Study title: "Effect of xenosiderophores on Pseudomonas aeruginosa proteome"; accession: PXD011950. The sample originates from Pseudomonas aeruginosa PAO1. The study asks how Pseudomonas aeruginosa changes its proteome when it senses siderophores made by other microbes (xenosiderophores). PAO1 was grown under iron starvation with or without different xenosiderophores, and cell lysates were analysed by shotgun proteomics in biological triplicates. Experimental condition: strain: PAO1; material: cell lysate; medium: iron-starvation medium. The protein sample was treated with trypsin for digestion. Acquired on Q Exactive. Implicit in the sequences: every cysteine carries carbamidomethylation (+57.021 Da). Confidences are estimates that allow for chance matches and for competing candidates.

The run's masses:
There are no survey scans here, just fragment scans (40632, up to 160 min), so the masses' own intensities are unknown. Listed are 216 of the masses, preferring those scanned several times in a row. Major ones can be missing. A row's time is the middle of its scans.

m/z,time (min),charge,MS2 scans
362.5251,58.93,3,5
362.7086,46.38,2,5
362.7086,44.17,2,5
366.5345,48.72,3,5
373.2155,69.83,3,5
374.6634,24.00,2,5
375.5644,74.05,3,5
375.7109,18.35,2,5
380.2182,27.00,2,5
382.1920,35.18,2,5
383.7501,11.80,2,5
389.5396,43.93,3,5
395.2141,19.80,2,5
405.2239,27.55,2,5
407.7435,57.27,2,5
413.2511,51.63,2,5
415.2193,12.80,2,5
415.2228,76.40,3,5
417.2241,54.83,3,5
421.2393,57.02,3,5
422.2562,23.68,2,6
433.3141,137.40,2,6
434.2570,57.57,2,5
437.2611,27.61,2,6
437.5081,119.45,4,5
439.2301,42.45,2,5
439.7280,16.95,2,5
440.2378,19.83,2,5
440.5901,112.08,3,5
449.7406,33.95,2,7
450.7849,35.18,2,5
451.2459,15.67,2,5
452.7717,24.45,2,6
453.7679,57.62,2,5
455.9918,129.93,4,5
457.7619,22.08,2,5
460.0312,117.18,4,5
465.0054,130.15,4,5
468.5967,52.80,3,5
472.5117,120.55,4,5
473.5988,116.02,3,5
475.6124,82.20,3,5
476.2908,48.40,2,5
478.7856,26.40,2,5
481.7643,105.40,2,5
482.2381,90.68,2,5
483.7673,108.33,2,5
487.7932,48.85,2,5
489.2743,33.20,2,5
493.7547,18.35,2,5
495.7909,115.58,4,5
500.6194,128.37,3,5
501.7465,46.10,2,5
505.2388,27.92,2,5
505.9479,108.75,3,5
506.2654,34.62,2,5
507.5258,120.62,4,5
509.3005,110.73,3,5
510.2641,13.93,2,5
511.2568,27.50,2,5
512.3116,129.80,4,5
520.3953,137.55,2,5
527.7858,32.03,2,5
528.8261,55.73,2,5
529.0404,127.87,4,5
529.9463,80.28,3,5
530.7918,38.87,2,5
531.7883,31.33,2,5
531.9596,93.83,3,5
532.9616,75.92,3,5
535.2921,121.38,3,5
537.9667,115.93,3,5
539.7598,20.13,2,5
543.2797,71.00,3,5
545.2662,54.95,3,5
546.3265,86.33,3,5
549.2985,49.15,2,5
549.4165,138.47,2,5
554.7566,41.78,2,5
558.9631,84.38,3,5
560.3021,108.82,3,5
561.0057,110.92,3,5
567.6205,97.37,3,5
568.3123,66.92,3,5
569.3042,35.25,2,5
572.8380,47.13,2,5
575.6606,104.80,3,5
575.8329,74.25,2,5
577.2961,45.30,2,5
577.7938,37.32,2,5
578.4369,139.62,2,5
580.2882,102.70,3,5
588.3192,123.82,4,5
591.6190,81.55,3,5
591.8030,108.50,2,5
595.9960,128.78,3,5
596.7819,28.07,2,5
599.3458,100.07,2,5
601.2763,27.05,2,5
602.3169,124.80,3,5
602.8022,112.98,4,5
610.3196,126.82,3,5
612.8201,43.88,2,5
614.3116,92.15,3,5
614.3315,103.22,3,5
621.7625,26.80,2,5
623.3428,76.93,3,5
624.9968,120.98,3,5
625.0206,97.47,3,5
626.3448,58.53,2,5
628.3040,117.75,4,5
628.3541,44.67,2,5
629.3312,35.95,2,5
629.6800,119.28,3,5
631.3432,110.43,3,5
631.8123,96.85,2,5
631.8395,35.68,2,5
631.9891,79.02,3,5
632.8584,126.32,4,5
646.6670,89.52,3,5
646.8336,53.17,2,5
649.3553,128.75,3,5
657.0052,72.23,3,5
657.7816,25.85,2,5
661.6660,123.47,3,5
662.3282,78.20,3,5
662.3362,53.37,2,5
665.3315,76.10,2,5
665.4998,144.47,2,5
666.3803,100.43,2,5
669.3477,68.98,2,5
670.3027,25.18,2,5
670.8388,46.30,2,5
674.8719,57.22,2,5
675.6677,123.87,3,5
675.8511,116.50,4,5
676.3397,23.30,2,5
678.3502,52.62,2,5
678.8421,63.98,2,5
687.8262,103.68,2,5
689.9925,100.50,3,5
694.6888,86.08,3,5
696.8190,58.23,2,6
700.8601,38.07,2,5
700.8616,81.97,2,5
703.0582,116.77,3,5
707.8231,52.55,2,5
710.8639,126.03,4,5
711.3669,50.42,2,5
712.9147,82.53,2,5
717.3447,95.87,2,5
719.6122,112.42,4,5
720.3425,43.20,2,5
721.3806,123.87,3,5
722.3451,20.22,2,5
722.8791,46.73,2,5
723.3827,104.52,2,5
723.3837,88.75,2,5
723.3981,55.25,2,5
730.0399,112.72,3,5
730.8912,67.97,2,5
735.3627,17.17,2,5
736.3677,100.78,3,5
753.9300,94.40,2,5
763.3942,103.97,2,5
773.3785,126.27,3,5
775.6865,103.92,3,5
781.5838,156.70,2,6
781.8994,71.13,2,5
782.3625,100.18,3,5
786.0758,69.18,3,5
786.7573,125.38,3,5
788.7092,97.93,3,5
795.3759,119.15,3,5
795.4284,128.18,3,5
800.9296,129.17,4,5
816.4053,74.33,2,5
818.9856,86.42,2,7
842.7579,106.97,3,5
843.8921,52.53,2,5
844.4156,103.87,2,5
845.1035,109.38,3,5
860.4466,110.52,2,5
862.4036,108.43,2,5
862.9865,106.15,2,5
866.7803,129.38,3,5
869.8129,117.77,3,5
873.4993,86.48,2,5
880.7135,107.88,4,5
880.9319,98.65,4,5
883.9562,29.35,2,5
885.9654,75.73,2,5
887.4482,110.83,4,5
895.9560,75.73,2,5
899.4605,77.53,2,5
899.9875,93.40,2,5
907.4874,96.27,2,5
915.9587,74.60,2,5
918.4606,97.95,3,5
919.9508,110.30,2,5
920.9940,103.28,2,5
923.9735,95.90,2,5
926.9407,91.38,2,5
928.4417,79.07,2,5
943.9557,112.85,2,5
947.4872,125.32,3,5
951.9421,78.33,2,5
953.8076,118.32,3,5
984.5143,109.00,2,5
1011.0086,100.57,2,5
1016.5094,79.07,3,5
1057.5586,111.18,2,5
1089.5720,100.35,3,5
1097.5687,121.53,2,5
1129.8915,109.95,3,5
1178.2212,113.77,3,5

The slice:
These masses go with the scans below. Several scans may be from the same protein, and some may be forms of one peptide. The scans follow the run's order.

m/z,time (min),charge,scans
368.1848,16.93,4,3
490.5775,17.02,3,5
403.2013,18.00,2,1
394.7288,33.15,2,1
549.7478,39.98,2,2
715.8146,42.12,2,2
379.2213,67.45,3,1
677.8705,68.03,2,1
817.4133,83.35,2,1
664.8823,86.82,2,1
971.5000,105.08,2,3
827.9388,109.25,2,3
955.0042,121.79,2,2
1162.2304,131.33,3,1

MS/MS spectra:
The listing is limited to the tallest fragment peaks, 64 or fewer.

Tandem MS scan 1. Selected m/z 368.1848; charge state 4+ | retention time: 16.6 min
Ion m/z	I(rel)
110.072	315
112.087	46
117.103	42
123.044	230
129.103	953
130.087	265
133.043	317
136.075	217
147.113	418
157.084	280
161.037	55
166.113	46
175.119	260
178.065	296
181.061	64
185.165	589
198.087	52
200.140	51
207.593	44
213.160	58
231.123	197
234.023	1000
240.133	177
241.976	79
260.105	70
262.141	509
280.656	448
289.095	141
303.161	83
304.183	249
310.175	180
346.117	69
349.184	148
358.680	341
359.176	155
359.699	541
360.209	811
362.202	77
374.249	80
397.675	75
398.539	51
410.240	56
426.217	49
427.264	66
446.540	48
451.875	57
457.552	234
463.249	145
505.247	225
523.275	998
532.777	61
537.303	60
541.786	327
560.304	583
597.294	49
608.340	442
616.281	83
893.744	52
Possible sequences:
  VCQGAEKHPTSQK	99%
Fragment ions:
m/z 110.07: imm. H
m/z 129.10: y1-18
m/z 130.09: y1-17
m/z 133.04: imm. C(cam)
m/z 147.11: y1
m/z 260.11: b2
m/z 280.66: y5^2
m/z 346.12: internal-CQG
m/z 349.18: y6^2
m/z 362.20: y3
m/z 457.55: y12^3
m/z 463.25: y4
m/z 532.78: y10-18^2
m/z 541.79: y10^2
m/z 560.30: y5
m/z 597.29: y11-17^2

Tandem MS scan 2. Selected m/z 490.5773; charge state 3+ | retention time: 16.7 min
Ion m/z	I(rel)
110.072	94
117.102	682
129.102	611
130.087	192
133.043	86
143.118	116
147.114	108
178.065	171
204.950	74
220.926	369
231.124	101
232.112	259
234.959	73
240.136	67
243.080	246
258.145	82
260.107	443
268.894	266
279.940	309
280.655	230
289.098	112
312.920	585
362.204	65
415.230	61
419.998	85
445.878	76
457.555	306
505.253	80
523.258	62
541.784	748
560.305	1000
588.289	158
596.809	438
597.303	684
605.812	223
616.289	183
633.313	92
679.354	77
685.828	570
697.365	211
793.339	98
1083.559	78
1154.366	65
The same neutral mass as scan 1, at another charge and at about the same time. The peaks in common include scan 1's b2, y1, y3, y5, y5^2, y10^2 and y12^3.
Possible sequences:
  VCQGAEKHPTSQK	99%
Fragment ions:
m/z 110.07: imm. H
m/z 129.10: y1-18
m/z 130.09: y1-17
m/z 133.04: imm. C(cam)
m/z 147.11: y1
m/z 232.11: a2
m/z 258.15: y2-17
m/z 260.11: b2
m/z 280.66: y5^2
m/z 289.10: internal-CQ
m/z 362.20: y3
m/z 457.56: y12^3
m/z 541.78: y10^2
m/z 560.31: y5
m/z 596.81: y11-18^2
m/z 597.30: y11-17^2
m/z 605.81: y11^2
m/z 679.35: y6-18
m/z 685.83: y12^2
m/z 697.37: y6

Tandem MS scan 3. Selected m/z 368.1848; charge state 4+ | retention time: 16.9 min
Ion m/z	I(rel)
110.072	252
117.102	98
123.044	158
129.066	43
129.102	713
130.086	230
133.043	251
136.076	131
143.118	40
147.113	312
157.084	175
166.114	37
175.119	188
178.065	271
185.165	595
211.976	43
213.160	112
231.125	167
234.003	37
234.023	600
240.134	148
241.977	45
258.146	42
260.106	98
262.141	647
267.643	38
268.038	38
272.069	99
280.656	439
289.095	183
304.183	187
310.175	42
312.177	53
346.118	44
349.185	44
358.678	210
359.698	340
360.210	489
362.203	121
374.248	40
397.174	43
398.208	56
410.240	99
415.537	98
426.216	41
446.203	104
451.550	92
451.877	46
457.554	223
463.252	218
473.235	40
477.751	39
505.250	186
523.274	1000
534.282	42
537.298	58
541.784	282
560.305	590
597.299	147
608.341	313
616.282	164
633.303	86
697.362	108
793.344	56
Same precursor as scan 1 and at about the same time. Shared peaks include scan 1's y1, y3, y4, y5, y5^2, y6^2, y10^2 and y12^3.
Possible sequences:
  VCQGAEKHPTSQK	99%
Fragment ions:
m/z 110.07: imm. H
m/z 129.10: y1-18
m/z 130.09: y1-17
m/z 133.04: imm. C(cam)
m/z 147.11: y1
m/z 258.15: y2-17
m/z 260.11: b2
m/z 280.66: y5^2
m/z 346.12: internal-CQG
m/z 349.19: y6^2
m/z 362.20: y3
m/z 457.55: y12^3
m/z 463.25: y4
m/z 477.75: y8^2
m/z 541.78: y10^2
m/z 560.31: y5
m/z 597.30: y11-17^2
m/z 697.36: y6

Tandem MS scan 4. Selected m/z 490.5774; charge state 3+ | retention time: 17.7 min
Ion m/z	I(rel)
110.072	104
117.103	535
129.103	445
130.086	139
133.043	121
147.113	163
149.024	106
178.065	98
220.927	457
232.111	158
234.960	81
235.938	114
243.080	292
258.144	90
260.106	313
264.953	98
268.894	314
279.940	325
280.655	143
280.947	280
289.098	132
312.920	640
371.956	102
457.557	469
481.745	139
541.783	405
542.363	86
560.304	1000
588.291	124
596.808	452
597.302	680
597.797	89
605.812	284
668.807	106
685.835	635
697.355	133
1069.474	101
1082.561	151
Same neutral mass as scan 1, in a different charge state. Shared peaks include that scan's b2, y1, y5, y5^2, y10^2 and y12^3.
Possible sequences:
  VCQGAEKHPTSQK	99%
Fragment ions:
m/z 110.07: imm. H
m/z 129.10: y1-18
m/z 130.09: y1-17
m/z 133.04: imm. C(cam)
m/z 147.11: y1
m/z 232.11: a2
m/z 258.14: y2-17
m/z 260.11: b2
m/z 280.66: y5^2
m/z 289.10: internal-CQ
m/z 457.56: y12^3
m/z 541.78: y10^2
m/z 560.30: y5
m/z 596.81: y11-18^2
m/z 597.30: y11-17^2
m/z 605.81: y11^2
m/z 685.84: y12^2
m/z 697.36: y6
m/z 1082.56: y10

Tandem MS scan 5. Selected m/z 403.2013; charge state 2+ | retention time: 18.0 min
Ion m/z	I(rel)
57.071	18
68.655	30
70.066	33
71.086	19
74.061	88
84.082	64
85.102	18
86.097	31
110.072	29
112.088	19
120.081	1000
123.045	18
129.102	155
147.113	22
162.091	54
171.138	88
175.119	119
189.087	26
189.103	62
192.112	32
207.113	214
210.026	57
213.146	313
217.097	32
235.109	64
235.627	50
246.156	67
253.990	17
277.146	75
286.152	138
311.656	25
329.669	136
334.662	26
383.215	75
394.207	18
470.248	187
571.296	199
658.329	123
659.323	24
Possible sequences:
  FSTSHAR	99%
Fragment ions:
m/z 74.06: imm. T
m/z 110.07: imm. H
m/z 112.09: imm. R-17
m/z 120.08: imm. F
m/z 175.12: y1
m/z 189.09: internal-ST
m/z 207.11: a2
m/z 217.10: b2-18
m/z 235.11: b2
m/z 235.63: y4^2
m/z 246.16: y2
m/z 277.15: y5-18^2
m/z 286.15: y5^2
m/z 329.67: y6^2
m/z 383.22: y3
m/z 470.25: y4
m/z 571.30: y5
m/z 658.33: y6

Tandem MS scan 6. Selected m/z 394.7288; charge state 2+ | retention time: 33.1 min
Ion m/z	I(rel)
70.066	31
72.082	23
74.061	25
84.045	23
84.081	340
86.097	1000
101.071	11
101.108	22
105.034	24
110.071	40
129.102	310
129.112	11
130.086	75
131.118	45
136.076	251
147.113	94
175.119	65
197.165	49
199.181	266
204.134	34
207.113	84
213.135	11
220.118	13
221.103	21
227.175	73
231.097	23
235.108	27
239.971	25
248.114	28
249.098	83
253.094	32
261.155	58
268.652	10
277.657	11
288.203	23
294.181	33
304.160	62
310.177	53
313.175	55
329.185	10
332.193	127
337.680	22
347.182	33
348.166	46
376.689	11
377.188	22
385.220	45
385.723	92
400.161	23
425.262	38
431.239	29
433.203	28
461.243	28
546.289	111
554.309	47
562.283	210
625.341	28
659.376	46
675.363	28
Possible sequences:
  LLTEAGGK	99%
Fragment ions:
m/z 74.06: imm. T
m/z 84.05: imm. E-18
m/z 84.08: imm. K-17
m/z 86.10: imm. L/I
m/z 101.11: imm. K
m/z 129.10: y1-18
m/z 130.09: y1-17
m/z 147.11: y1
m/z 199.18: a2
m/z 204.13: y2
m/z 227.18: b2
m/z 231.10: internal-TE
m/z 261.16: y3
m/z 329.19: y7-18^2
m/z 332.19: y4
m/z 385.72: p-18^2
m/z 562.28: y6
m/z 675.36: y7

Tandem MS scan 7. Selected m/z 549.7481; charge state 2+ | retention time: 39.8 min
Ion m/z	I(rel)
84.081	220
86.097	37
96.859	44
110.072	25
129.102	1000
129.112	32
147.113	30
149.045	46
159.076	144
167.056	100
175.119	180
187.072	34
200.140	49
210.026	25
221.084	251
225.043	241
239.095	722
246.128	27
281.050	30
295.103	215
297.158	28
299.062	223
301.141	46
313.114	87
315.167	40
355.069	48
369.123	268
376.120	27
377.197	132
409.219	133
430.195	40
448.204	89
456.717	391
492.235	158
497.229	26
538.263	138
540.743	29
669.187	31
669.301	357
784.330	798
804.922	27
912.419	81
Possible sequences:
  DAKDMEYAR	99%
Fragment ions:
m/z 84.08: imm. K-17
m/z 129.11: imm. R
m/z 159.08: a2
m/z 175.12: y1
m/z 187.07: b2
m/z 297.16: b3-18
m/z 315.17: b3
m/z 376.12: internal-DME
m/z 409.22: y3
m/z 430.20: b4
m/z 448.20: y7-17^2
m/z 456.72: y7^2
m/z 492.24: y8^2
m/z 538.26: y4
m/z 540.74: p-18^2
m/z 669.30: y5
m/z 784.33: y6
m/z 912.42: y7

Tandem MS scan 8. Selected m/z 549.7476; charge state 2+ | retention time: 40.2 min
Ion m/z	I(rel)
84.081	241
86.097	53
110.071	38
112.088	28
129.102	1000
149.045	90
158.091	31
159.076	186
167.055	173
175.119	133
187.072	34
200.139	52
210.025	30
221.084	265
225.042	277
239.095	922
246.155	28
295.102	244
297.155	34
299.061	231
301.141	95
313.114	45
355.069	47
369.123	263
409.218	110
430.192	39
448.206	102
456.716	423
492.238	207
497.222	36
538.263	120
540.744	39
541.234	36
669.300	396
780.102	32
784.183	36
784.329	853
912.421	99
Same precursor as scan 7 and at about the same time. The peaks in common include that scan's y1, y3, y4, y5, y6, y7, y7^2 and y8^2.
Possible sequences:
  DAKDMEYAR	99%
Fragment ions:
m/z 84.08: imm. K-17
m/z 112.09: imm. R-17
m/z 158.09: y1-17
m/z 159.08: a2
m/z 175.12: y1
m/z 187.07: b2
m/z 200.14: internal-AK
m/z 246.16: y2
m/z 297.16: b3-18
m/z 409.22: y3
m/z 430.19: b4
m/z 448.21: y7-17^2
m/z 456.72: y7^2
m/z 492.24: y8^2
m/z 538.26: y4
m/z 540.74: p-18^2
m/z 541.23: p-17^2
m/z 669.30: y5
m/z 784.33: y6
m/z 912.42: y7

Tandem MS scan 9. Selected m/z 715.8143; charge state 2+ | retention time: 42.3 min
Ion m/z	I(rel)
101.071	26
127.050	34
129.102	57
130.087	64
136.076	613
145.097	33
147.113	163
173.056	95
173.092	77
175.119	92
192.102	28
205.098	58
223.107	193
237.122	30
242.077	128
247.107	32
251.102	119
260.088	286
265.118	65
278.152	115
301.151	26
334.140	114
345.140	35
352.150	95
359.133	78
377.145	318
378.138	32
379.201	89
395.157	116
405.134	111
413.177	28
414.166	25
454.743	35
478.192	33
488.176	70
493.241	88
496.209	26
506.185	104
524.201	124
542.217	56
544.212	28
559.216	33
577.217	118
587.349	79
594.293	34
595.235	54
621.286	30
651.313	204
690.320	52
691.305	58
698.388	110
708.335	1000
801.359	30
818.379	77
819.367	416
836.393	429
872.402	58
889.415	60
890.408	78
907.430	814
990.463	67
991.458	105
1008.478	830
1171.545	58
Possible sequences:
  GDSYTAQGGTNTMK	99%
Fragment ions:
m/z 101.07: imm. Q
m/z 129.10: y1-18
m/z 130.09: y1-17
m/z 136.08: imm. Y
m/z 145.10: internal-TA-28
m/z 147.11: y1
m/z 173.06: b2
m/z 173.09: internal-TA
m/z 223.11: internal-SY-28
m/z 237.12: internal-YT-28
m/z 242.08: b3-18
m/z 247.11: internal-YT-18
m/z 251.10: internal-SY
m/z 260.09: b3
m/z 265.12: internal-YT
m/z 278.15: y2
m/z 301.15: internal-TAQ
m/z 334.14: internal-SYT-18
m/z 352.15: internal-SYT
m/z 379.20: y3
m/z 493.24: y4
m/z 506.19: b5-18
m/z 524.20: b5
m/z 594.29: y5
m/z 595.24: b6
m/z 651.31: y6
m/z 690.32: y7-18
m/z 691.31: y7-17
m/z 708.34: y7
m/z 818.38: y8-18
m/z 819.37: y8-17
m/z 836.39: y8
m/z 889.42: y9-18
m/z 890.41: y9-17
m/z 907.43: y9
m/z 990.46: y10-18
m/z 991.46: y10-17
m/z 1008.48: y10
m/z 1171.55: y11

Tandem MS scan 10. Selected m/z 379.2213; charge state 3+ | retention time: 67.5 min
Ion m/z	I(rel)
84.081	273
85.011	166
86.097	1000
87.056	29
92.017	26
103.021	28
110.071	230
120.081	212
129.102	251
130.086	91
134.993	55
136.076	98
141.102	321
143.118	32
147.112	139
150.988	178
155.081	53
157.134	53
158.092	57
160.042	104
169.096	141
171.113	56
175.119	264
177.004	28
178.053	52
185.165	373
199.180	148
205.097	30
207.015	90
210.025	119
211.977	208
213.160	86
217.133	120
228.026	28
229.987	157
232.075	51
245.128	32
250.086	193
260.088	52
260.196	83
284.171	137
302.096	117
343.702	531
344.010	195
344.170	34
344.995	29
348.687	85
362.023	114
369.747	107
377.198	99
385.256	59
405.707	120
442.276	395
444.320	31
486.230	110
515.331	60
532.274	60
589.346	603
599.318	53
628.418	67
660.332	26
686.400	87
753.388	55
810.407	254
Possible sequences:
  VLIGGPLSDHK	99%
Fragment ions:
m/z 84.08: imm. K-17
m/z 86.10: imm. L/I
m/z 110.07: imm. H
m/z 129.10: y1-18
m/z 130.09: y1-17
m/z 147.11: y1
m/z 185.17: a2
m/z 213.16: b2
m/z 284.17: y2
m/z 348.69: y6^2
m/z 377.20: y7^2
m/z 405.71: y8^2
m/z 486.23: y4
m/z 599.32: y5
m/z 753.39: y7
m/z 810.41: y8

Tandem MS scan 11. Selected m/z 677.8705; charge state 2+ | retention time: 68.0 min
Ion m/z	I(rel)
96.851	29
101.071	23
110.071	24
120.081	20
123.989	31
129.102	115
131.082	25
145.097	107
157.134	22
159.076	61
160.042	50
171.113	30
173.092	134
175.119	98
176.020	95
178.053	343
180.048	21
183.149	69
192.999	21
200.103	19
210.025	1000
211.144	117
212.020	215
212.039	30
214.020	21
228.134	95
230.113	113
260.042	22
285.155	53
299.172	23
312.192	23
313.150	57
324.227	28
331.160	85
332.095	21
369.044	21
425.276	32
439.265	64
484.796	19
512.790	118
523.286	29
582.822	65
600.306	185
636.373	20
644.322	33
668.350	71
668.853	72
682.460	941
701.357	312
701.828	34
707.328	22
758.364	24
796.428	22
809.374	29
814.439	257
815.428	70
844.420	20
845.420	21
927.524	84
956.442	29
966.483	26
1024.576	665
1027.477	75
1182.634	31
Possible sequences:
  TAGTPLITPEGAAR	99%
Fragment ions:
m/z 145.10: a2
m/z 173.09: b2
m/z 175.12: y1
m/z 200.10: internal-GAA
m/z 230.11: b3
m/z 312.19: internal-TPL
m/z 313.15: b4-18
m/z 324.23: internal-PLI
m/z 331.16: b4
m/z 425.28: internal-TPLI
m/z 512.79: y10^2
m/z 523.29: b6-18
m/z 582.82: y12-18^2
m/z 600.31: y6
m/z 636.37: b7-18
m/z 701.36: y7
m/z 796.43: y8-18
m/z 814.44: y8
m/z 927.52: y9
m/z 1024.58: y10
m/z 1182.63: y12

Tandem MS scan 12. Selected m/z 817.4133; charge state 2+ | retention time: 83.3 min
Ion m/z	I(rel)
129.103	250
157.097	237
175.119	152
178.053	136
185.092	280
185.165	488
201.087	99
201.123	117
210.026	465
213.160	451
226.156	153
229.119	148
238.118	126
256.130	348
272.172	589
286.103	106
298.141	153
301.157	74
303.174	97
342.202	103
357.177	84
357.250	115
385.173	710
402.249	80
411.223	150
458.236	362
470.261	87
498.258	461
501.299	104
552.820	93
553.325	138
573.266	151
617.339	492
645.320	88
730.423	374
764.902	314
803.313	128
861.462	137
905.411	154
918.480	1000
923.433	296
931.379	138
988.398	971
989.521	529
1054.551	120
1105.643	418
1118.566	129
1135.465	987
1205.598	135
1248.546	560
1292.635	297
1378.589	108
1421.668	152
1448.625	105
Possible sequences:
  LVESSEAGMLSQVQR	99%
Fragment ions:
m/z 175.12: y1
m/z 185.17: a2
m/z 213.16: b2
m/z 303.17: y2
m/z 342.20: b3
m/z 402.25: y3
m/z 411.22: b4-18
m/z 498.26: b5-18
m/z 617.34: y5
m/z 645.32: b6
m/z 730.42: y6
m/z 861.46: y7
m/z 918.48: y8
m/z 989.52: y9
m/z 1118.57: y10
m/z 1205.60: y11
m/z 1292.64: y12
m/z 1421.67: y13
Probably mixed in: SPAELFGQDDDGEPR/2 at m/z 816.86, with b2 185.09, b3 256.13, y2 272.17, b4 385.17, y4 458.24, y5 573.27, y7 803.31, y8 931.38, y9 988.40, y10 1135.47, y11 1248.55, y13 1448.63

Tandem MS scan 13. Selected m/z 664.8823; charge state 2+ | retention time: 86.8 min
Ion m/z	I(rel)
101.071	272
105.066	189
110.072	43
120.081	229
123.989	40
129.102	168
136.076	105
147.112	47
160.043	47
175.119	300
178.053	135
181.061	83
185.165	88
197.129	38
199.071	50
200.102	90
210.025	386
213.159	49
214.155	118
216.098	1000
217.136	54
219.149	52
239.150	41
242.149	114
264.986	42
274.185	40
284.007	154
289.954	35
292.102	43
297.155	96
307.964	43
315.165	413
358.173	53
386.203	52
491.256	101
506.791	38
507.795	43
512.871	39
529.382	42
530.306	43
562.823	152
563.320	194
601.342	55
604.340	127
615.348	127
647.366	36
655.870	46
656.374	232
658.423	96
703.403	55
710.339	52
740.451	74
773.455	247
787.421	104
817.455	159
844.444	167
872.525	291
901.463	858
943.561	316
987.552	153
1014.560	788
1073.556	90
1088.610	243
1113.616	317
Possible sequences:
  VSQAAVDELLKR	99%
Fragment ions:
m/z 101.07: imm. Q
m/z 175.12: y1
m/z 242.15: internal-AAV
m/z 297.16: b3-18
m/z 315.17: b3
m/z 358.17: internal-SQAA
m/z 386.20: b4
m/z 507.80: y9^2
m/z 529.38: y4
m/z 562.82: y10-18^2
m/z 563.32: y10-17^2
m/z 615.35: y11^2
m/z 655.87: p-18^2
m/z 656.37: p-17^2
m/z 658.42: y5
m/z 773.46: y6
m/z 872.53: y7
m/z 943.56: y8

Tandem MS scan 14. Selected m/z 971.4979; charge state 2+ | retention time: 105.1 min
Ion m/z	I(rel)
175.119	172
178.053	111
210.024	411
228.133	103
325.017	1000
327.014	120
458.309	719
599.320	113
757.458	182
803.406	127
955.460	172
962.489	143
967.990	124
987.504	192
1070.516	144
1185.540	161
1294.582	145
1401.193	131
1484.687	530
Possible sequences:
  IERAEAVADDDALDGLIR	90%
Fragment ions:
m/z 175.12: y1
m/z 458.31: y4
m/z 599.32: b5
m/z 757.46: y7
m/z 962.49: p-18^2
m/z 987.50: y9
m/z 1070.52: b10
m/z 1185.54: b11
m/z 1484.69: b14

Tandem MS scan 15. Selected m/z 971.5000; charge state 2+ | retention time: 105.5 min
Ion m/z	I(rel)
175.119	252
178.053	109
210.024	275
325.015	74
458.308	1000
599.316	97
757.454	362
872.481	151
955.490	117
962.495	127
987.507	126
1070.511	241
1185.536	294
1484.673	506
Same precursor as scan 14 and at about the same time. The peaks in common include scan 14's b5, b10, b11, b14, y1, y4, y7 and y9.
Possible sequences:
  IERAEAVADDDALDGLIR	90%
Fragment ions:
m/z 175.12: y1
m/z 458.31: y4
m/z 599.32: b5
m/z 757.45: y7
m/z 872.48: y8
m/z 955.49: b9
m/z 962.50: p-18^2
m/z 987.51: y9
m/z 1070.51: b10
m/z 1185.54: b11
m/z 1484.67: b14

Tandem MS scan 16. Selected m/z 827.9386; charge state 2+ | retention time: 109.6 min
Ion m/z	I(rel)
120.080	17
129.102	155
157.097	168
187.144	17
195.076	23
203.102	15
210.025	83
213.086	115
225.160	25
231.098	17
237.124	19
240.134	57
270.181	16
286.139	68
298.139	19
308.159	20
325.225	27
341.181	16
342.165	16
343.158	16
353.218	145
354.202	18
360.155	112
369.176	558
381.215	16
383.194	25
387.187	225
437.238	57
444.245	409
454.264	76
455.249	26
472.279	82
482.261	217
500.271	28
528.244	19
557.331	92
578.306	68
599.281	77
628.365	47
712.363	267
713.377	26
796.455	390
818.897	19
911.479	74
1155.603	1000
Possible sequences:
  GVETIPFDPAALPAEK	99%
Fragment ions:
m/z 120.08: imm. F
m/z 129.10: a2
m/z 157.10: b2
m/z 203.10: internal-ET-28
m/z 213.09: internal-DP
m/z 231.10: internal-ET
m/z 240.13: internal-PAA
m/z 286.14: b3
m/z 298.14: internal-PAE
m/z 353.22: internal-PAAL
m/z 360.16: internal-PFD
m/z 369.18: b4-18
m/z 387.19: b4
m/z 444.25: y4
m/z 472.28: a5
m/z 482.26: b5-18
m/z 500.27: b5
m/z 528.24: internal-PFDPA
m/z 557.33: y5
m/z 578.31: y11^2
m/z 599.28: internal-PFDPAA
m/z 628.37: y6
m/z 796.46: y8
m/z 911.48: y9
m/z 1155.60: y11

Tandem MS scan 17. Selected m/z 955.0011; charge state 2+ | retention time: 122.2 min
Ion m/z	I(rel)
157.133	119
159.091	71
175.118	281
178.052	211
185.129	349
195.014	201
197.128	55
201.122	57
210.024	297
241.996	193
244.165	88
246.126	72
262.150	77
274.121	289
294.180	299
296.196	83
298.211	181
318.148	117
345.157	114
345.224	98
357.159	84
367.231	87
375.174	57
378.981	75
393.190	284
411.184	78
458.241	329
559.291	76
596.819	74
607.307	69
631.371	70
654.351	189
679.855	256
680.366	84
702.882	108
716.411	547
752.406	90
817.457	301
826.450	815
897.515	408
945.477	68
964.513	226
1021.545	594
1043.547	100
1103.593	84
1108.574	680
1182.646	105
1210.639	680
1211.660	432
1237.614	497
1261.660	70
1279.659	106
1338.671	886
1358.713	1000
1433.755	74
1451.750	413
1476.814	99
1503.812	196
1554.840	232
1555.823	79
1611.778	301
Possible sequences:
  AIICLTESGFTPLIMSR	99%
Fragment ions:
m/z 157.13: a2
m/z 175.12: y1
m/z 185.13: b2
m/z 246.13: internal-IC-28
m/z 262.15: y2
m/z 274.12: internal-IC
m/z 298.21: b3
m/z 393.19: y3
m/z 458.24: b4
m/z 716.41: y6
m/z 817.46: y7
m/z 1021.55: y9
m/z 1108.57: y10
m/z 1237.61: y11
m/z 1338.67: y12
m/z 1451.75: y13
m/z 1611.78: y14

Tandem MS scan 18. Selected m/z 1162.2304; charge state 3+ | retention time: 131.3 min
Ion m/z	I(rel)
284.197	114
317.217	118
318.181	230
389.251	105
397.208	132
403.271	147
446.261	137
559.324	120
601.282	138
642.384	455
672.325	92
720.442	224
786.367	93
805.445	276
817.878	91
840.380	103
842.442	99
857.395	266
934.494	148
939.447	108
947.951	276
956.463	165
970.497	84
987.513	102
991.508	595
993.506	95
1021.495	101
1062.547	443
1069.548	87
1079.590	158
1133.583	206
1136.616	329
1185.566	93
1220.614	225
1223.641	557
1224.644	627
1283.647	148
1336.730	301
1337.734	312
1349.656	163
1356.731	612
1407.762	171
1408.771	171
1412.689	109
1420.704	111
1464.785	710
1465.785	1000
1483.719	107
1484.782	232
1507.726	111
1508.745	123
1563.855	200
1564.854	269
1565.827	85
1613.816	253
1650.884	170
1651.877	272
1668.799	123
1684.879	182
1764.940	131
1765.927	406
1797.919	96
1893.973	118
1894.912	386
Possible sequences:
  AEVSDVANAVLDYTDAVMLSAESAAGEYPVEAVK	99%
Fragment ions:
m/z 284.20: internal-AVL
m/z 317.22: y3
m/z 397.21: internal-PVEA
m/z 446.26: y4
m/z 601.28: b6
m/z 642.38: y6
m/z 672.33: b7
m/z 786.37: b8
m/z 805.45: y7
m/z 840.38: b9-17
m/z 857.40: b9
m/z 934.49: y8
m/z 939.45: b10-17
m/z 956.46: b10
m/z 991.51: y9
m/z 1062.55: y10
m/z 1069.55: b11
m/z 1133.58: y11
m/z 1220.61: y12
m/z 1349.66: y13
m/z 1420.70: y14
m/z 1483.72: y29-17^2
m/z 1507.73: y15

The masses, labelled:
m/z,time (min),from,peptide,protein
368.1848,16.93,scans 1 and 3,VCQGAEKHPTSQK,pykA
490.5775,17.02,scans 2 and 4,VCQGAEKHPTSQK,pykA
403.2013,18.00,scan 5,FSTSHAR,pykA
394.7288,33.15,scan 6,LLTEAGGK,pykA
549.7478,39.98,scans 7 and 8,DAKDMEYAR,pykA
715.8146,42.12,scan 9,GDSYTAQGGTNTMK,pykA
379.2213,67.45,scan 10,VLIGGPLSDHK,pykA
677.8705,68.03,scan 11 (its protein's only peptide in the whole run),TAGTPLITPEGAAR,greB (rests on one peptide)
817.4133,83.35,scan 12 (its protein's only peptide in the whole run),LVESSEAGMLSQVQR,ABC-type glycine betaine transport system substrate-binding domain-containing protein (Q9HTI6) (rests on one peptide)
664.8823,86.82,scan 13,VSQAAVDELLKR,pykA
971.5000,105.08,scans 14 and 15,IERAEAVADDDALDGLIR,pykA
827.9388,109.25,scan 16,GVETIPFDPAALPAEK,pykA
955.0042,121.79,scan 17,AIICLTESGFTPLIMSR,pykA
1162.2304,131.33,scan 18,AEVSDVANAVLDYTDAVMLSAESAAGEYPVEAVK,pykA

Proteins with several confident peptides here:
- Scans 1, 2, 3, 4, 5, 6, 7, 8, 9, 10, 13, 14, 15, 16, 17 and 18: 11 peptides of Pyruvate kinase (pykA, Q9HW72). These scans cover residues 94-100, 148-158, 198-206, 208-215, 222-239, 297-330, 335-347, 379-395, 420-447 and 461-474 of its 483 residues.